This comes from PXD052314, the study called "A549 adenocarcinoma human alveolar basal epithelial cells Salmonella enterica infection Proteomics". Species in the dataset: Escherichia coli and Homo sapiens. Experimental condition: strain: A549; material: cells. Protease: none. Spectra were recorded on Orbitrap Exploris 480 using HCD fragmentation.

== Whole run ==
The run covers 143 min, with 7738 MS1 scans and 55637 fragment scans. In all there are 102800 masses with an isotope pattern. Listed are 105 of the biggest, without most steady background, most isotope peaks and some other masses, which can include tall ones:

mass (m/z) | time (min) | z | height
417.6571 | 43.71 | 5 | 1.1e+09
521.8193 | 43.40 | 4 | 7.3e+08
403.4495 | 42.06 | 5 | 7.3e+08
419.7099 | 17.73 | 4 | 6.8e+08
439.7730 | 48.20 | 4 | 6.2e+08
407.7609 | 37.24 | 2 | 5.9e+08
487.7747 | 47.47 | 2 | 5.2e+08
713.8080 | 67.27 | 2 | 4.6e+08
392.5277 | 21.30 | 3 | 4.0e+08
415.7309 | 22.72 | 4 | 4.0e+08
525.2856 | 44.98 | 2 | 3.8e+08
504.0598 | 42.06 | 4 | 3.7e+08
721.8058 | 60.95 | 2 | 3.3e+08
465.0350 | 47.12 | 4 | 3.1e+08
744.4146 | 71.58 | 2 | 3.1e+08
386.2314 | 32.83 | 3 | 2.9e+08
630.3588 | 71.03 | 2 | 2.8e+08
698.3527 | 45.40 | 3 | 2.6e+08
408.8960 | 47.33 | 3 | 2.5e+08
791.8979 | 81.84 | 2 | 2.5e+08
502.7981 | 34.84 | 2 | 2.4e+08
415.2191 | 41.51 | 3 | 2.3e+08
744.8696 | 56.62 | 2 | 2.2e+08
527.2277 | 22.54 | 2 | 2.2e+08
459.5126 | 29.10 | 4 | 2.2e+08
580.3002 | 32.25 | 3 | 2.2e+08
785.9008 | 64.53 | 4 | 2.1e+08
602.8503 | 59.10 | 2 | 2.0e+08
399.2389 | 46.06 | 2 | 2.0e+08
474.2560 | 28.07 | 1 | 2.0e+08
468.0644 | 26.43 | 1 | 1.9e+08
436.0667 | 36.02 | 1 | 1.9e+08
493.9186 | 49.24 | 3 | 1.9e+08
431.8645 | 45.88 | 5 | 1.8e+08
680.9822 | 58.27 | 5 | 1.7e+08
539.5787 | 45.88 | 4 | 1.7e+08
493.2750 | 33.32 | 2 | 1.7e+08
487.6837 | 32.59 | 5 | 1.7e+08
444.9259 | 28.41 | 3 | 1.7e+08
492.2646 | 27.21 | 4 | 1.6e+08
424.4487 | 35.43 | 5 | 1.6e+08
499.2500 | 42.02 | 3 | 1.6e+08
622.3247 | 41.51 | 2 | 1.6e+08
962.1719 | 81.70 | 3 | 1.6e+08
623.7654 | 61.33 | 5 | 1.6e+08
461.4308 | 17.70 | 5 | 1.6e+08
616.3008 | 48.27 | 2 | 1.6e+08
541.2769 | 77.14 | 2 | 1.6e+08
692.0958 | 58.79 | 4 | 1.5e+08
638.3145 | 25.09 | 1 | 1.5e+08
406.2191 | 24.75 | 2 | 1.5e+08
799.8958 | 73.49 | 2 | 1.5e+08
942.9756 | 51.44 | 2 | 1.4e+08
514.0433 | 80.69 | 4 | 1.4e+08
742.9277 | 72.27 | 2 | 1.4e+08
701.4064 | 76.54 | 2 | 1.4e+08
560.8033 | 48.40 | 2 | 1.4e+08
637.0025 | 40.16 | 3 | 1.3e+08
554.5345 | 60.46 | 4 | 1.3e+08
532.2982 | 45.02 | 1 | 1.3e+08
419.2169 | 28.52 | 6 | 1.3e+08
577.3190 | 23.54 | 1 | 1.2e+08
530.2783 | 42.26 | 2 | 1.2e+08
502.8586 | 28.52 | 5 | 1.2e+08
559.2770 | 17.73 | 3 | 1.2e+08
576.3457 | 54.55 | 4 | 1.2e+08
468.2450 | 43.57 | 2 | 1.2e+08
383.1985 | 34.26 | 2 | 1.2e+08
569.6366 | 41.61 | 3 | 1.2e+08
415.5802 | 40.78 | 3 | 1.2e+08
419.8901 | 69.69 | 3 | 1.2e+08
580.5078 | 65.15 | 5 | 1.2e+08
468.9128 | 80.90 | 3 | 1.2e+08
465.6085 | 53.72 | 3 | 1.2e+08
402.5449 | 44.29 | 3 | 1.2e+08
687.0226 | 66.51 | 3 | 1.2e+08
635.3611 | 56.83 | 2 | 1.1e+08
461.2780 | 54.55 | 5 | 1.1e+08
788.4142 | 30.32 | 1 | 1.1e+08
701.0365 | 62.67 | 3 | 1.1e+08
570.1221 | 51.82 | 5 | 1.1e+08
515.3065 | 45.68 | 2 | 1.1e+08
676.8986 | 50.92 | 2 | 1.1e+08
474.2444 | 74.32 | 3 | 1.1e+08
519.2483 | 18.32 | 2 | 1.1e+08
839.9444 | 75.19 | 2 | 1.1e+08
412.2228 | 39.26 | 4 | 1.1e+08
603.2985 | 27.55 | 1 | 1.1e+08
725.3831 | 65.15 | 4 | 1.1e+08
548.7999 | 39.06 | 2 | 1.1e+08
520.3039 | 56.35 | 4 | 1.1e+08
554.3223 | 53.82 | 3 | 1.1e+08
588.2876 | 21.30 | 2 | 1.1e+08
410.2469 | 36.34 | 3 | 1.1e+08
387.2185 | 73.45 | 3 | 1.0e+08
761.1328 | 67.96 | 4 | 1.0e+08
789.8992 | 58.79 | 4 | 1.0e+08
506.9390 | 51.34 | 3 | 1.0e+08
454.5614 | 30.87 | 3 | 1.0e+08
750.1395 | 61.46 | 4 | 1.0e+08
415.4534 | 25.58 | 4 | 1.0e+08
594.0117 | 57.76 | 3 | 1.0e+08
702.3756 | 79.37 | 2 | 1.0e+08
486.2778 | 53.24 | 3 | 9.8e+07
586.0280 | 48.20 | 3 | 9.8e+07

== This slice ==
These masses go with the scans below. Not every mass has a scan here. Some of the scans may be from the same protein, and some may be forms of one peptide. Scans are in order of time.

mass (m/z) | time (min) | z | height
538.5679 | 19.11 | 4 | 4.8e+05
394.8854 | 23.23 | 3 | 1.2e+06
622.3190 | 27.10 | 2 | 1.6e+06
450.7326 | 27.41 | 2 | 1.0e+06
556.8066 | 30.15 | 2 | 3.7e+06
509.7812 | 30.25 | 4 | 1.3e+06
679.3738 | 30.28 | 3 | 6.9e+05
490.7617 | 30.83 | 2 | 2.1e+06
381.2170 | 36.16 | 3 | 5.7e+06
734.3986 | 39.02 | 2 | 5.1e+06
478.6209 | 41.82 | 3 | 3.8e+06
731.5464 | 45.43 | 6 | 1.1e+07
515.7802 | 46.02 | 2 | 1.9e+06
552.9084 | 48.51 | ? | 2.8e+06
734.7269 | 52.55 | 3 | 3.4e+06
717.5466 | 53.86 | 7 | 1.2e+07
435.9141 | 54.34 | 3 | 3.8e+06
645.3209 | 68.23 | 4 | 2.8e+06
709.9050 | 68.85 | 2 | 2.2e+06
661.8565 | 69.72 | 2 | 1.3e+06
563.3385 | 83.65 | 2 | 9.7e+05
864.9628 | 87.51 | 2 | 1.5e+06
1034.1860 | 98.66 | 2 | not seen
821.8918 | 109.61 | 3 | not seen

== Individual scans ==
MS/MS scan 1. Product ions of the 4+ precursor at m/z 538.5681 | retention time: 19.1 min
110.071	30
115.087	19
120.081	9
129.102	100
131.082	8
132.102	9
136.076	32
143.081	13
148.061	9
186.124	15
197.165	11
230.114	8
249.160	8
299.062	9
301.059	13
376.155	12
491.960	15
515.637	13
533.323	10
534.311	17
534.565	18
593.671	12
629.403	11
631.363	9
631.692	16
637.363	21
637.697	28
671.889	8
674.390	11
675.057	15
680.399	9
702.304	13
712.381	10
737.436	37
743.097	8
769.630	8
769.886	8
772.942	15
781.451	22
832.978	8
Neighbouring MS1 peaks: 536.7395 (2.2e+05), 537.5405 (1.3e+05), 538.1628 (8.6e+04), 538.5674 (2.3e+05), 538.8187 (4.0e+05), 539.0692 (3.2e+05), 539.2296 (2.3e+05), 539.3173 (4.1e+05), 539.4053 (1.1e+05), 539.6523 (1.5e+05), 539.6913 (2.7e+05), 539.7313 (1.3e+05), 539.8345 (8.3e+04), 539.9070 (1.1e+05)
Labelled peaks: y1+ +L = 132.10; y14++ = 781.45; y17+++ +YGK = 637.36; y18+++ +L = 675.06; y14-NH3++ = 772.94; prec-NH3++++ = 534.31; internal ASA = 230.11; imm H = 110.07; imm Y = 136.08; prec-NH3++++ M+1 = 534.57; y17+++ M+1 = 637.70
Top candidate: KLYGKPIRVNKASAHNKNL
How sure: 60%

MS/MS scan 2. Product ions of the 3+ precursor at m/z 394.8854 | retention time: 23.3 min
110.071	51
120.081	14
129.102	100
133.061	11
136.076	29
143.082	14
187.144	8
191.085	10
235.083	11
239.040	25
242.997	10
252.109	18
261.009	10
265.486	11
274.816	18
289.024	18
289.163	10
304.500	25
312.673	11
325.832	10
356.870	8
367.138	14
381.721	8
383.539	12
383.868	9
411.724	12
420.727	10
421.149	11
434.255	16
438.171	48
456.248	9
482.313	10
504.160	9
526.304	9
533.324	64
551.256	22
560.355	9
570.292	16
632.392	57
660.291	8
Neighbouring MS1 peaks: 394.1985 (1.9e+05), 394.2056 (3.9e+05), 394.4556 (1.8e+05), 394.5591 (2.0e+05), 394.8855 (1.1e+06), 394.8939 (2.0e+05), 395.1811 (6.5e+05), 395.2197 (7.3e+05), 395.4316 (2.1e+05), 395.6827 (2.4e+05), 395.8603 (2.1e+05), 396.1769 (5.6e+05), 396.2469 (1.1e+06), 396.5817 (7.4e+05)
Labelled peaks: y3+ +RKM = 434.26; y4+ +V = 533.32; y5+ +V = 632.39; y9+++ = 356.87; b2+ +NH = 252.11; b3+ +D = 367.14; b4+ +A = 438.17; b5+ +I = 551.26; b2-NH3+ = 235.08; b4-NH3+ = 421.15; imm H = 110.07
Top candidate: NHDAIVVRKM
How sure: 99%

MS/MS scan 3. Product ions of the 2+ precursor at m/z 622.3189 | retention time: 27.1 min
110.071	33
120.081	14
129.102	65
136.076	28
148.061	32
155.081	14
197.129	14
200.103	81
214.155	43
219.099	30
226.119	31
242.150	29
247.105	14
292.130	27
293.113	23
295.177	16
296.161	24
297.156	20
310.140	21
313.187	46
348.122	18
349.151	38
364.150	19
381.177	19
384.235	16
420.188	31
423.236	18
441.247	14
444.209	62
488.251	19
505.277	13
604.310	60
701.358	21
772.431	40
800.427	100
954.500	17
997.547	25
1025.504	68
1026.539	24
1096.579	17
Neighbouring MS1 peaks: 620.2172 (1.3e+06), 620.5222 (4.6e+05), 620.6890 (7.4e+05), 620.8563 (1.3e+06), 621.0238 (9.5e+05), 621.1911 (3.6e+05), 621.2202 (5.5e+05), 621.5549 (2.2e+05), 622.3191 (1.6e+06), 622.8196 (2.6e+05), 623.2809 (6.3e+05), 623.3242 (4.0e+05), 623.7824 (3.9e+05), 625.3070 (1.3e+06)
Labelled peaks: y1+ +E = 148.06; y2+ +A = 219.10; y5+ +PGA = 444.21; b6+ = 701.36; b7+ +V = 800.43; b9+ +PG = 954.50; b11+ +AA = 1096.58; y9-H2O++ = 441.25; y10-H2O++ = 505.28; a7+ = 772.43; internal GAA = 200.10; internal PGA = 226.12; internal PGAA = 297.16
Top candidate: TDQTRVVPGAAE
How sure: 90%

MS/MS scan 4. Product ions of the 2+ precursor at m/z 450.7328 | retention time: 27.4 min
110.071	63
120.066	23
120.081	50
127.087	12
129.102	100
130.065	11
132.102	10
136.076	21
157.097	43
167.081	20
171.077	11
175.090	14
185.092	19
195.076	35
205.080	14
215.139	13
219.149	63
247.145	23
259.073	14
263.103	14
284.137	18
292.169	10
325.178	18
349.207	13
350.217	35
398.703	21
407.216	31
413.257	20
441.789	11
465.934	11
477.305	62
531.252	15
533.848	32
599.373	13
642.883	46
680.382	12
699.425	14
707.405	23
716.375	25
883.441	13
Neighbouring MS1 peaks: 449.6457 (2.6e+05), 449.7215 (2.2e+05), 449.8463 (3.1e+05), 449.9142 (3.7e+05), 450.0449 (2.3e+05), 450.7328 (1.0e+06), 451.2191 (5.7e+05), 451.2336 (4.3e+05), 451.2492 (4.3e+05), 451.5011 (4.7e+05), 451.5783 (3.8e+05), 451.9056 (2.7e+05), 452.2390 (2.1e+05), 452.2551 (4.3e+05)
Labelled peaks: y1+ +T = 120.07; y4+ +PWQ = 531.25; y6+ +GK = 716.38; y7++ +P = 407.22; b2+ +SP = 185.09; y7-NH3++ = 398.70; b2-H2O+ = 167.08; a2+ = 157.10
Top candidate: SPGKPWQT
How sure: 95%

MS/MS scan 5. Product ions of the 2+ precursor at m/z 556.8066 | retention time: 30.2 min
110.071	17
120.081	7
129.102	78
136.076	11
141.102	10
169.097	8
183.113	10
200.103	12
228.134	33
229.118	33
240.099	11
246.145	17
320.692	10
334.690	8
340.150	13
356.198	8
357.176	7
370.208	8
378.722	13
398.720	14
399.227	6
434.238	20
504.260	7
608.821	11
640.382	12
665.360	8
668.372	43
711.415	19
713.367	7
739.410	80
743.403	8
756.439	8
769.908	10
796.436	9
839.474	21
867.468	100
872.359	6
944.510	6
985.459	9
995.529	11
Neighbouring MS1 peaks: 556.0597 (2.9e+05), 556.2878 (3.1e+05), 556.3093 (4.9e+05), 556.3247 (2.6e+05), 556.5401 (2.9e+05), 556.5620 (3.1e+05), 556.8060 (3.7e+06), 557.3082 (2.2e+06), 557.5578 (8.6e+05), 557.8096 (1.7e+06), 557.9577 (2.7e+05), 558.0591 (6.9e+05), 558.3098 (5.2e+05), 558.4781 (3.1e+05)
Labelled peaks: y2+ +QV = 246.15; y8+ = 944.51; b2+ +AP = 169.10; b6+ = 668.37; b6++ = 334.69; b7+ +A = 739.41; b7++ = 370.21; b8+ +Q = 867.47; b8++ = 434.24; b9+ +Q = 995.53; y2-H2O+ = 228.13; y2-NH3+ = 229.12; y3-NH3+ = 357.18; a2+ = 141.10; a6+ = 640.38; a7+ = 711.42; a8+ = 839.47; internal AQ = 200.10
Top candidate: APTRELAQQV
How sure: 99%

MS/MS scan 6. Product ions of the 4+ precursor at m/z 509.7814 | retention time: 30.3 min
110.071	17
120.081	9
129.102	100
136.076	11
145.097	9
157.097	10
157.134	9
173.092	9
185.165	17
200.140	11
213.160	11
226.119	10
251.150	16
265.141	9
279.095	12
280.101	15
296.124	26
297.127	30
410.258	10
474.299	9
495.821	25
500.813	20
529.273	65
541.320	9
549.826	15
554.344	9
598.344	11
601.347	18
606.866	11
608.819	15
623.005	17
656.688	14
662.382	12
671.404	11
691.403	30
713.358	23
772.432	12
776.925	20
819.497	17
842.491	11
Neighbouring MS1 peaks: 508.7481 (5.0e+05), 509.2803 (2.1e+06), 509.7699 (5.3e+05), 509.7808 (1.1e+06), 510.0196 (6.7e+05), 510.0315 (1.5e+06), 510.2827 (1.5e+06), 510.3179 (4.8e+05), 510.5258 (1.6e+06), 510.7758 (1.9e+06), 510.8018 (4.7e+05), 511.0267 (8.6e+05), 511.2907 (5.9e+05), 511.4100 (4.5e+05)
Labelled peaks: y5+ = 529.27; y5++ = 265.14; y7+ +PS = 713.36; b5+ = 601.35; b7+ +LQ = 842.49; b9++ +KQ = 549.83; b11++ +PQ = 662.38; a2+ = 157.13; imm Y = 136.08
Top candidate: ALRPYLQKQPQPSPAEGR
How sure: 90%

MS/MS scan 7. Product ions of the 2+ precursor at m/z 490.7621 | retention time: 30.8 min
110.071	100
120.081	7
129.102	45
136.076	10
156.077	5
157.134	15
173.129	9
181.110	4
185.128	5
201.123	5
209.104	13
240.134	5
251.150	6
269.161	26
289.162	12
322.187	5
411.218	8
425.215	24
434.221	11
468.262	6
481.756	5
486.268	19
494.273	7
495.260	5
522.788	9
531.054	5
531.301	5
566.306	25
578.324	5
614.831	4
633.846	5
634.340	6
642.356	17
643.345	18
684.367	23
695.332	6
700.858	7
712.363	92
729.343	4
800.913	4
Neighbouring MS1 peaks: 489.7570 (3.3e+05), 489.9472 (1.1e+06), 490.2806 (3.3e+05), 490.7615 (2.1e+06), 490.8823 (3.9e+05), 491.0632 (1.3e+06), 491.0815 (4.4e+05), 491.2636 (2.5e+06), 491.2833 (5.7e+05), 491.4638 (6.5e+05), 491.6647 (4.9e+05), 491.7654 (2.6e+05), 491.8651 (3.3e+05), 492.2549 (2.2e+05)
Labelled peaks: y2+ +HL = 269.16; y4+ +PE = 495.26; b4+ = 486.27; b6+ +PE = 712.36; b7++ +H = 425.22; y2-H2O+ = 251.15; b4-H2O+ = 468.26; b6-NH3+ = 695.33; a6+ = 684.37; prec-H2O++ = 481.76; imm H = 110.07
Top candidate: RDLTPEHL
How sure: 90%

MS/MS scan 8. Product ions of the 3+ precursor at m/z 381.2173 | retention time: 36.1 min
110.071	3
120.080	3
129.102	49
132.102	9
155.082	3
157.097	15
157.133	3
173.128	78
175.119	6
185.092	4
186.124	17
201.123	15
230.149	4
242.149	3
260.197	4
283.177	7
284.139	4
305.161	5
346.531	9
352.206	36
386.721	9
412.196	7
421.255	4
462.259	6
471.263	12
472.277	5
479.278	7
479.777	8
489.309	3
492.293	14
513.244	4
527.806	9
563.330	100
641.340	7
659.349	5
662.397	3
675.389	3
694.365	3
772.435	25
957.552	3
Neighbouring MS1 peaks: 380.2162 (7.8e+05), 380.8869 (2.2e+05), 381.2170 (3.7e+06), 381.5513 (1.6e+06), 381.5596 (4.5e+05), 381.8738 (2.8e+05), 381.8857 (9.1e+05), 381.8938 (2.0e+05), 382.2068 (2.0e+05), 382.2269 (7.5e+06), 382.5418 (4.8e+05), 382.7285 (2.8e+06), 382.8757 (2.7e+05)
Against scan 4, the neutral mass is about 241.18 Da heavier. The peaks in common include scan 4's b2+. Moved by the same mass, divided by the ion's charge: scan 4's y4+ to 772.44 (y6+ here), y6+ to 957.55 (y8+ here), y7++ to 527.81 (y9++ here).
Labelled peaks: y1+ +L = 132.10; y2+ +K = 260.20; y5+ +WQT = 675.39; y6+ +P = 772.44; y6++ = 386.72; y8+ +GK = 957.55; y8++ = 479.28; y9++ +P = 527.81; y9+++ = 352.21; b2+ +SP = 185.09; y4-NH3+ = 472.28; a2+ = 157.10
Top candidate: SPGKPWQTKL
How sure: 99%

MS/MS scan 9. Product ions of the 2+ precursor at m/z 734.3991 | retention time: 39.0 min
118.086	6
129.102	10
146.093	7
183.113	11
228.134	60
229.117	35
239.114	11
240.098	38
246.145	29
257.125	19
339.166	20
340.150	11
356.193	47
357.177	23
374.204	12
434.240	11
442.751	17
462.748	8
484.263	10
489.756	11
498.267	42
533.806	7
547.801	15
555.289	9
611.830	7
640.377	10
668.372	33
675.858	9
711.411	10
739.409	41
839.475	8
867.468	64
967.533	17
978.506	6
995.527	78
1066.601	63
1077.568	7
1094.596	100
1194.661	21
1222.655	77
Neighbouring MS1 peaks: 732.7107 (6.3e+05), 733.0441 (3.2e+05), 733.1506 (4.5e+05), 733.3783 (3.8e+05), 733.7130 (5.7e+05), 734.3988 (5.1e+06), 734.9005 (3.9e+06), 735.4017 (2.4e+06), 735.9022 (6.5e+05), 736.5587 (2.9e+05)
Compared with scan 5, the neutral mass is about 355.18 Da heavier. Shared peaks include scan 5's b6+, b7+, b8+, b8++, b9+ and y2+. Shifted by that mass, divided by the ion's charge: scan 5's b7++ to 547.80 (b10++ here).
Labelled peaks: y1+ +V = 118.09; y2+ +Q = 246.15; y3+ +Q = 374.20; b5+ = 555.29; b6+ +L = 668.37; b7+ +A = 739.41; b8+ +Q = 867.47; b8++ = 434.24; b9+ +Q = 995.53; b9++ = 498.27; b10+ +V = 1094.60; b10++ = 547.80; b11+ +Q = 1222.66; b11++ = 611.83; b12++ +Q = 675.86; y2-H2O+ = 228.13; y2-NH3+ = 229.12; y3-H2O+ = 356.19; y3-NH3+ = 357.18; b9-NH3+ = 978.51; b9-NH3++ = 489.76; b10-NH3+ = 1077.57; a6+ = 640.38; a7+ = 711.41; a8+ = 839.48; a9+ = 967.53; a10+ = 1066.60; a11+ = 1194.66; internal QQ = 257.13
Top candidate: APTRELAQQVQQV
How sure: 99%

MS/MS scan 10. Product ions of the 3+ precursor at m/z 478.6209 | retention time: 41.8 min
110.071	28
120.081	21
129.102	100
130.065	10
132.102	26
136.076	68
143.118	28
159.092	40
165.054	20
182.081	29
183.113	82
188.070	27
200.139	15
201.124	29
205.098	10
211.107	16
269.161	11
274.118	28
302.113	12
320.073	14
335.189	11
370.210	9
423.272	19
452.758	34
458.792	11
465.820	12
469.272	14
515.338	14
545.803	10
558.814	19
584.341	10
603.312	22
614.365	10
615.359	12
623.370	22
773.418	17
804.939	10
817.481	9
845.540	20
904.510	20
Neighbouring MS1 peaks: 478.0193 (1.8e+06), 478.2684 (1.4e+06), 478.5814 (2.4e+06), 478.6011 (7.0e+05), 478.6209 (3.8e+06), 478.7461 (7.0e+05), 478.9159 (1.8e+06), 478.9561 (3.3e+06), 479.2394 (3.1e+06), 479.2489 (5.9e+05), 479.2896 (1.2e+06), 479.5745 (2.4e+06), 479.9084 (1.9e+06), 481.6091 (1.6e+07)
Labelled peaks: b8+ = 845.54; b8++ = 423.27; b10++ +IA = 515.34; b12++ +TD = 623.37; b12-H2O++ = 614.37; imm H = 110.07
Top candidate: KHGKAPILIATDVA
How sure: 60%

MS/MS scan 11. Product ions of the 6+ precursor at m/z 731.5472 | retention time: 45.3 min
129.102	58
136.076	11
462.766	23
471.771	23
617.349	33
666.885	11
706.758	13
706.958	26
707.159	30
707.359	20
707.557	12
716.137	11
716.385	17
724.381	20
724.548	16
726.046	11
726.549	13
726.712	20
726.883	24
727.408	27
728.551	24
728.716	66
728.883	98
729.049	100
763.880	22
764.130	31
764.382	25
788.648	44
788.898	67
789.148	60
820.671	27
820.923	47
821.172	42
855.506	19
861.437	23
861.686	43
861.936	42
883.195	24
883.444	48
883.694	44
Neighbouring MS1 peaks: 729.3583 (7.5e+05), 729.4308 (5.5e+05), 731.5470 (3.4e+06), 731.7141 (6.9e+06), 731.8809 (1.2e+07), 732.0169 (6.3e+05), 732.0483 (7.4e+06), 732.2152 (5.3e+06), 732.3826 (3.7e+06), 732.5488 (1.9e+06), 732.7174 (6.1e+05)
Labelled peaks: no assignments
Top candidate: none found

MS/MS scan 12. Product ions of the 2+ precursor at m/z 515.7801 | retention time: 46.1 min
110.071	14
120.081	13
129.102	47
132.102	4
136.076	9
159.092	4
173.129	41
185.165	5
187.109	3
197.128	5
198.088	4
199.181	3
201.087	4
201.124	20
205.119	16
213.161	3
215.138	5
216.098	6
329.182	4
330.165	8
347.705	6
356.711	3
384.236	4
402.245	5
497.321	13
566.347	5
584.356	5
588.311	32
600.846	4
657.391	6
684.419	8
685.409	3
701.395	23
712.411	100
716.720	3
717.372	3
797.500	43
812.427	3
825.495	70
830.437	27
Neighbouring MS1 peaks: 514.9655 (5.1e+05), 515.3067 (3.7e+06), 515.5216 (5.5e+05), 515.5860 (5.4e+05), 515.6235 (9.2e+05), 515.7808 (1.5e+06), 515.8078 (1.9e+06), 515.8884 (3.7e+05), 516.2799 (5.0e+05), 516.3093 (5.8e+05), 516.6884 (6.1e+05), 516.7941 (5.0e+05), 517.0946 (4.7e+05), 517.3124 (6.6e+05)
Labelled peaks: y1+ +L = 132.10; y3+ +NR = 402.25; y5+ +GE = 588.31; y6+ +I = 701.40; y7+ +E = 830.44; b2+ +SL = 201.12; b3+ +E = 330.17; y3-H2O+ = 384.24; y7-H2O+ = 812.43; a2+ = 173.13
Top candidate: SLEIGENRL
How sure: 90%

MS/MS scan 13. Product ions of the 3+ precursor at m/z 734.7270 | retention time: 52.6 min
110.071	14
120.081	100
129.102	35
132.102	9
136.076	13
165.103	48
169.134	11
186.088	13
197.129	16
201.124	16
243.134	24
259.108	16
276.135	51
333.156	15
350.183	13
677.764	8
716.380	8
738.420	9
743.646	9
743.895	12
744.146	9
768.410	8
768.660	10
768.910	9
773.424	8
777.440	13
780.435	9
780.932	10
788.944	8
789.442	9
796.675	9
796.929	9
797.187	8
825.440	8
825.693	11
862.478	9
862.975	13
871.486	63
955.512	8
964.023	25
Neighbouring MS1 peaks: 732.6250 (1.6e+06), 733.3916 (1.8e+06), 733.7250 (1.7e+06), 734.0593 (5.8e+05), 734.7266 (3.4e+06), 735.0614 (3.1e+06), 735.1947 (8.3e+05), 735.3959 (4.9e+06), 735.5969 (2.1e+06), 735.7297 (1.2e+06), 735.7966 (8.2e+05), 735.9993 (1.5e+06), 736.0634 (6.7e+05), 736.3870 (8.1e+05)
Labelled peaks: y13++ = 773.42; y15++ +PV = 871.49; y17++ +GQ = 964.02; b2+ +FQ = 276.14; b3+ +G = 333.16; y15-H2O++ = 862.48; y15-NH3++ = 862.98; y17-NH3++ = 955.51; b2-NH3+ = 259.11; internal PV-CO = 169.13; internal QG = 186.09; internal PV = 197.13; internal LS = 201.12; imm F = 120.08
Top candidate: FQGQPVVNRPLSLKDQQTF
How sure: 60%

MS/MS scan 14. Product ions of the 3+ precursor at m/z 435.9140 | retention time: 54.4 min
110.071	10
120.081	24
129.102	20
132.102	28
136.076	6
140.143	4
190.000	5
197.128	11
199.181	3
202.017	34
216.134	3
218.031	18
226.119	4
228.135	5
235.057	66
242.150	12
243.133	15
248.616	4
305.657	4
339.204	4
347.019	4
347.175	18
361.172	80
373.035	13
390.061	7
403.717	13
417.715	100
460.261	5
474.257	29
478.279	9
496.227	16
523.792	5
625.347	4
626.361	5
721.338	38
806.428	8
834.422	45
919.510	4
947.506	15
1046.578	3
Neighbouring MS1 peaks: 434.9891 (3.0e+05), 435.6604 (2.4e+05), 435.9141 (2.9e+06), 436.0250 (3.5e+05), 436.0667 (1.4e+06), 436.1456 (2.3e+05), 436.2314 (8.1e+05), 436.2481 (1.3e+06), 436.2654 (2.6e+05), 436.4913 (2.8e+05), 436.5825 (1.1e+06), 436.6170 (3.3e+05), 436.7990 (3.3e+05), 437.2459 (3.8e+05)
Labelled peaks: y1+ +L = 132.10; b4+ = 496.23; b4++ = 248.62; b6+ +PQ = 721.34; b6++ = 361.17; b7+ +L = 834.42; b7++ = 417.72; b8+ +I = 947.51; b8++ = 474.26; b9+ +V = 1046.58; b9++ = 523.79; y2-H2O+ = 242.15; y2-NH3+ = 243.13; a7+ = 806.43; a8+ = 919.51; internal PQ = 226.12; internal VQ = 228.14; internal PQL = 339.20; imm H = 110.07
Top candidate: HRSDPQLIVQL
How sure: 99%

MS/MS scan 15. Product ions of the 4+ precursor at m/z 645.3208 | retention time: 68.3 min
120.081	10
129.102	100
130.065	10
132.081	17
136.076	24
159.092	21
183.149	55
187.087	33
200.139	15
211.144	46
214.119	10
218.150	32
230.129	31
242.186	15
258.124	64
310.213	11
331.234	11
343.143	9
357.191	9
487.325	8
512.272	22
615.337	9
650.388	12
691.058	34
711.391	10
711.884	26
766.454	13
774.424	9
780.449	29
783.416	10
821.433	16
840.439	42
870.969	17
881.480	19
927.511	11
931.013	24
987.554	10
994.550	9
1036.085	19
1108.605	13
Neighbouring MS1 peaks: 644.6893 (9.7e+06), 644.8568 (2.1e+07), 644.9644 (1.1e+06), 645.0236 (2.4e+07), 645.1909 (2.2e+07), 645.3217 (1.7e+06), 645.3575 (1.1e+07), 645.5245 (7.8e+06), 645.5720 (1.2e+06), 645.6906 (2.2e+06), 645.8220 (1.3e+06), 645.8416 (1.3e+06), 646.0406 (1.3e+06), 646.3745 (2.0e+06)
Labelled peaks: y9+ = 1108.61; b2-NH3+ = 211.14; imm Y = 136.08; imm W = 159.09
Top candidate: KVDQHEWTKCNTTPTKIREYT
How sure: 60%

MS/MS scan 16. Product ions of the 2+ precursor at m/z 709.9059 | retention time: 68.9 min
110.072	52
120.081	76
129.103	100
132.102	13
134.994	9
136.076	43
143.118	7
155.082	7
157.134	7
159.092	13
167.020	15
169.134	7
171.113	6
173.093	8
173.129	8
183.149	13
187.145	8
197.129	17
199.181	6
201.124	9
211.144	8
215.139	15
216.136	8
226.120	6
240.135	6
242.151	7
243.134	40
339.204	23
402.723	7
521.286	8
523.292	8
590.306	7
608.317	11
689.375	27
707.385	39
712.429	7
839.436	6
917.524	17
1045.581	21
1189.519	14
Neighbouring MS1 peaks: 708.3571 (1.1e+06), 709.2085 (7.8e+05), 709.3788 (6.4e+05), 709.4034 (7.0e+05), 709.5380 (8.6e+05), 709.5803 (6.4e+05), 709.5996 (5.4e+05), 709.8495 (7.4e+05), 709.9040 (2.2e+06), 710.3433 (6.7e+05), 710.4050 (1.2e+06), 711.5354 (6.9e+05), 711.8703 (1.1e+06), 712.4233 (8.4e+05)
Labelled peaks: y1+ +L = 132.10; y6+ = 712.43; b5+ = 521.29; b6+ +S = 608.32; b7+ +V = 707.39; b8++ +P = 402.72; b9+ +L = 917.52; b10+ +Q = 1045.58; b10++ = 523.29; y2-H2O+ = 243.13; b6-H2O+ = 590.31; b7-H2O+ = 689.38; a2+ = 157.13; internal PLQ = 339.20; imm H = 110.07
Top candidate: ALAQHSVPLQLEL
How sure: 98%

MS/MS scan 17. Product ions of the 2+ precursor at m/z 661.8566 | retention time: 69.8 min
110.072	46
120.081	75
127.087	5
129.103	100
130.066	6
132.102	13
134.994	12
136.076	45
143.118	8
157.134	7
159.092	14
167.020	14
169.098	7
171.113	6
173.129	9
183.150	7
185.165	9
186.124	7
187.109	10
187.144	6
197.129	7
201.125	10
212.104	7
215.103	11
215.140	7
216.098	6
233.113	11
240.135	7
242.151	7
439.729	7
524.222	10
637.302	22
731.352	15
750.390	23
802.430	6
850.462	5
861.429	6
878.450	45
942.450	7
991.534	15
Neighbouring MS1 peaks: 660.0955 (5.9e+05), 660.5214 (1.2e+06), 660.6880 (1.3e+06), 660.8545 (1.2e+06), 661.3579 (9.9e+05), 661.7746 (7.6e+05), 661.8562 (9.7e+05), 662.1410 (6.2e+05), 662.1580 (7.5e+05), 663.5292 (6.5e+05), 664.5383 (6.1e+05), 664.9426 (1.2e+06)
Labelled peaks: y2+ +DV = 233.11; b5+ = 524.22; b6+ +I = 637.30; b7+ +L = 750.39; b8+ +Q = 878.45; b8++ = 439.73; b9+ +I = 991.53; y2-H2O+ = 215.10; b8-NH3+ = 861.43; imm H = 110.07
Top candidate: SANHNILQIVDV
How sure: 98%

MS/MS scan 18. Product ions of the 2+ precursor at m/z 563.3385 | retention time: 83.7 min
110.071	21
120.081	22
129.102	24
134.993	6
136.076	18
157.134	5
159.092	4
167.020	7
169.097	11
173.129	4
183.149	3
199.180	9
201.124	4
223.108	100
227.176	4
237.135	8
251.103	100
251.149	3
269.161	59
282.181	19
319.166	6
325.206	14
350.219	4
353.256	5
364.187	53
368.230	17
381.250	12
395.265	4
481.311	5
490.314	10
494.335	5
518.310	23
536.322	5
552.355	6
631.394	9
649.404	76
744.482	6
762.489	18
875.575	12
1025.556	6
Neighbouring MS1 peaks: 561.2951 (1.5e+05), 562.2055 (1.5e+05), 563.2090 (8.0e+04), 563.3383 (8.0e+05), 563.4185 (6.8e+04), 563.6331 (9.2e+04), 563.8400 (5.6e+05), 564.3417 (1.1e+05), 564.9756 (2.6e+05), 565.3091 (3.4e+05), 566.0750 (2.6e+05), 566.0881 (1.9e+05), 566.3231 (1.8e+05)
Labelled peaks: y2+ +HI = 269.16; y3+ +V = 368.23; y4+ +I = 481.31; y5+ +A = 552.36; y6+ +P = 649.40; y6++ = 325.21; y7+ +L = 762.49; y8+ +L = 875.58; b2+ +SY = 251.10; b3+ +L = 364.19; y2-H2O+ = 251.15; y3-H2O+ = 350.22; a2+ = 223.11; internal PA = 169.10; internal LL-CO = 199.18; internal LL = 227.18; internal VH = 237.14; internal LPA = 282.18; internal PAIV = 381.25; internal LLPA = 395.27; internal PAIVH = 518.31; imm H = 110.07; imm Y = 136.08
Top candidate: SYLLPAIVHI
How sure: 99%

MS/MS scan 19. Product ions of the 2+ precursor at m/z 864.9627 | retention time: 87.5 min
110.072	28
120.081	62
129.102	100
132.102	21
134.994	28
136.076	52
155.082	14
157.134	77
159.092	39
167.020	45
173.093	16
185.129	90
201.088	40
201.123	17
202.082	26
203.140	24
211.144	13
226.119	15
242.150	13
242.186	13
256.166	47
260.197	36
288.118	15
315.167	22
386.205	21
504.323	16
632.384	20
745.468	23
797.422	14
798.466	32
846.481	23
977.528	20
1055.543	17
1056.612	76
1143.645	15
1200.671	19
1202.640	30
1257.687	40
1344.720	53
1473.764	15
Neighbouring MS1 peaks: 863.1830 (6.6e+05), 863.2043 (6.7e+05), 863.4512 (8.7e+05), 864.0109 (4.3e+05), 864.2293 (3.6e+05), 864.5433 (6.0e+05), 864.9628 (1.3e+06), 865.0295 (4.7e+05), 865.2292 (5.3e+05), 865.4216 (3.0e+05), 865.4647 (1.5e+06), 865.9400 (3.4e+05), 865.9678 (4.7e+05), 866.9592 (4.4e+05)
Labelled peaks: y1+ +I = 132.10; y2+ +K = 260.20; y4+ +ML = 504.32; y5+ +Q = 632.38; y6+ +L = 745.47; y9+ +PDV = 1056.61; y10+ +S = 1143.65; y11+ +G = 1200.67; y12+ +G = 1257.69; y13+ +S = 1344.72; y14+ +E = 1473.76; b2+ +AL = 185.13; b3+ +A = 256.17; y2-H2O+ = 242.19; a2+ = 157.13; internal AE-CO = 173.09; internal AE = 201.09; internal SGG = 202.08; internal LQ = 242.15; internal AES = 288.12
Top candidate: ALAESGGSPDVLQMLKI
How sure: 99%

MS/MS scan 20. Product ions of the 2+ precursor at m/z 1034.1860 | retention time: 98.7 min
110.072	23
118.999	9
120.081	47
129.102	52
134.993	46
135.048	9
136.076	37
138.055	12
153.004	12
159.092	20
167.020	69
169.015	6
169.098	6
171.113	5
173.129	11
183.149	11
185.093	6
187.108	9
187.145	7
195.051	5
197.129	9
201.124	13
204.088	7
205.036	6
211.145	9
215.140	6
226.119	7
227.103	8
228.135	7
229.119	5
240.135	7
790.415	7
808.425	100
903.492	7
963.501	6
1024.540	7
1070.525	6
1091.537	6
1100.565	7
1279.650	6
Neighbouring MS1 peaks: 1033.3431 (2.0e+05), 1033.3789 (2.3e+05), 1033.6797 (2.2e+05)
Labelled peaks: no assignments
Top candidate: no peptide assigned

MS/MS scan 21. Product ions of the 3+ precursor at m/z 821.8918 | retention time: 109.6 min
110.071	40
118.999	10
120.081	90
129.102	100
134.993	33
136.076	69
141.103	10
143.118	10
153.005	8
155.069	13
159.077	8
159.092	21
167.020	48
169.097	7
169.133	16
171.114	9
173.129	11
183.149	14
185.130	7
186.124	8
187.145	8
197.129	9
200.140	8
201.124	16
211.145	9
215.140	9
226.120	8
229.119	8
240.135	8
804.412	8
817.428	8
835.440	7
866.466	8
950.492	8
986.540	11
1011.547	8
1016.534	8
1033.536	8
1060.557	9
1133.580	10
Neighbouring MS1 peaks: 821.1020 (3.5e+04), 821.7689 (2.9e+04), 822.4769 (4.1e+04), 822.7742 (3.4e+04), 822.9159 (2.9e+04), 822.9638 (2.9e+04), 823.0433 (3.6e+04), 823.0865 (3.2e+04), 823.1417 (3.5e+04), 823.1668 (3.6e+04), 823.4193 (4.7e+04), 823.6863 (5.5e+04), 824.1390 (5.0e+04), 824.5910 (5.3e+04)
Labelled peaks: no assignments
Top candidate: unassigned

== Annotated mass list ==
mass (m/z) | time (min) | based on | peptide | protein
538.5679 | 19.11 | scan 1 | KLYGKPIRVNKASAHNKNL (uncertain) | SF3B4, if the peptide is right
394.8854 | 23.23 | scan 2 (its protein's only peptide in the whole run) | NHDAIVVRKM | PSME4 (rests on one peptide)
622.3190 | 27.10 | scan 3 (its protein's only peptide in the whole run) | TDQTRVVPGAAE | EARS2 (rests on one peptide)
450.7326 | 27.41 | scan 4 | SPGKPWQT | MYG1
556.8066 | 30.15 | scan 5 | APTRELAQQV | DDX5 (or a close relative)
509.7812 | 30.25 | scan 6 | ALRPYLQKQPQPSPAEGR | MARS1
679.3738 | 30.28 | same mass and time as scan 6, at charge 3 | ALRPYLQKQPQPSPAEGR | MARS1
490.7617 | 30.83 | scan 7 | RDLTPEHL | DCPS
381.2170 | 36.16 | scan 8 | SPGKPWQTKL | MYG1
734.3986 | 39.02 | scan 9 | APTRELAQQVQQV | DDX5 (or a close relative)
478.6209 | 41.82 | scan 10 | KHGKAPILIATDVA (uncertain) | DDX5, if the peptide is right
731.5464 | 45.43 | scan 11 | unassigned | -
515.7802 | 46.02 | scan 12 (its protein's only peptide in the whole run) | SLEIGENRL | PIH1D1 (rests on one peptide)
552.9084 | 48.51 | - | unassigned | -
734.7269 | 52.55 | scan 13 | FQGQPVVNRPLSLKDQQTF (uncertain) | TRADD, if the peptide is right
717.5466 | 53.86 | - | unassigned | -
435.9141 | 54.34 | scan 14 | HRSDPQLIVQL | TRADD
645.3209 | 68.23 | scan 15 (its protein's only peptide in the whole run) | KVDQHEWTKCNTTPTKIREYT (uncertain) | TTN, if the peptide is right (rests on one peptide)
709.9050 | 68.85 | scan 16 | ALAQHSVPLQLEL | TRADD
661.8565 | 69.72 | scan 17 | SANHNILQIVDV | DDX5 (or a close relative)
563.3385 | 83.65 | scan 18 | SYLLPAIVHI | DDX5
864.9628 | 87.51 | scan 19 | ALAESGGSPDVLQMLKI | TRADD
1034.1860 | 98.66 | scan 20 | unassigned | -
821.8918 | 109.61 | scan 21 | unassigned | -

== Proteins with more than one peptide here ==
- Scans 4 and 8: 2 peptides of MYG1 exonuclease (MYG1, Q9HB07). These scans cover residues 120-129 of its 376 residues.
- Scans 5, 9, 17 and 18: 4 peptides of Probable ATP-dependent RNA helicase DDX5 (DDX5, P17844). These scans cover residues 147-156, 174-186 and 308-319 of its 614 residues. 3 of the peptides could also come from a close relative. Scan 10 may belong here too.
- Scans 14, 16 and 19: 3 peptides of Tumor necrosis factor receptor type 1-associated DEATH domain protein (TRADD, Q15628). These scans cover residues 48-75 and 106-118 of its 312 residues. Scan 13 may belong here too.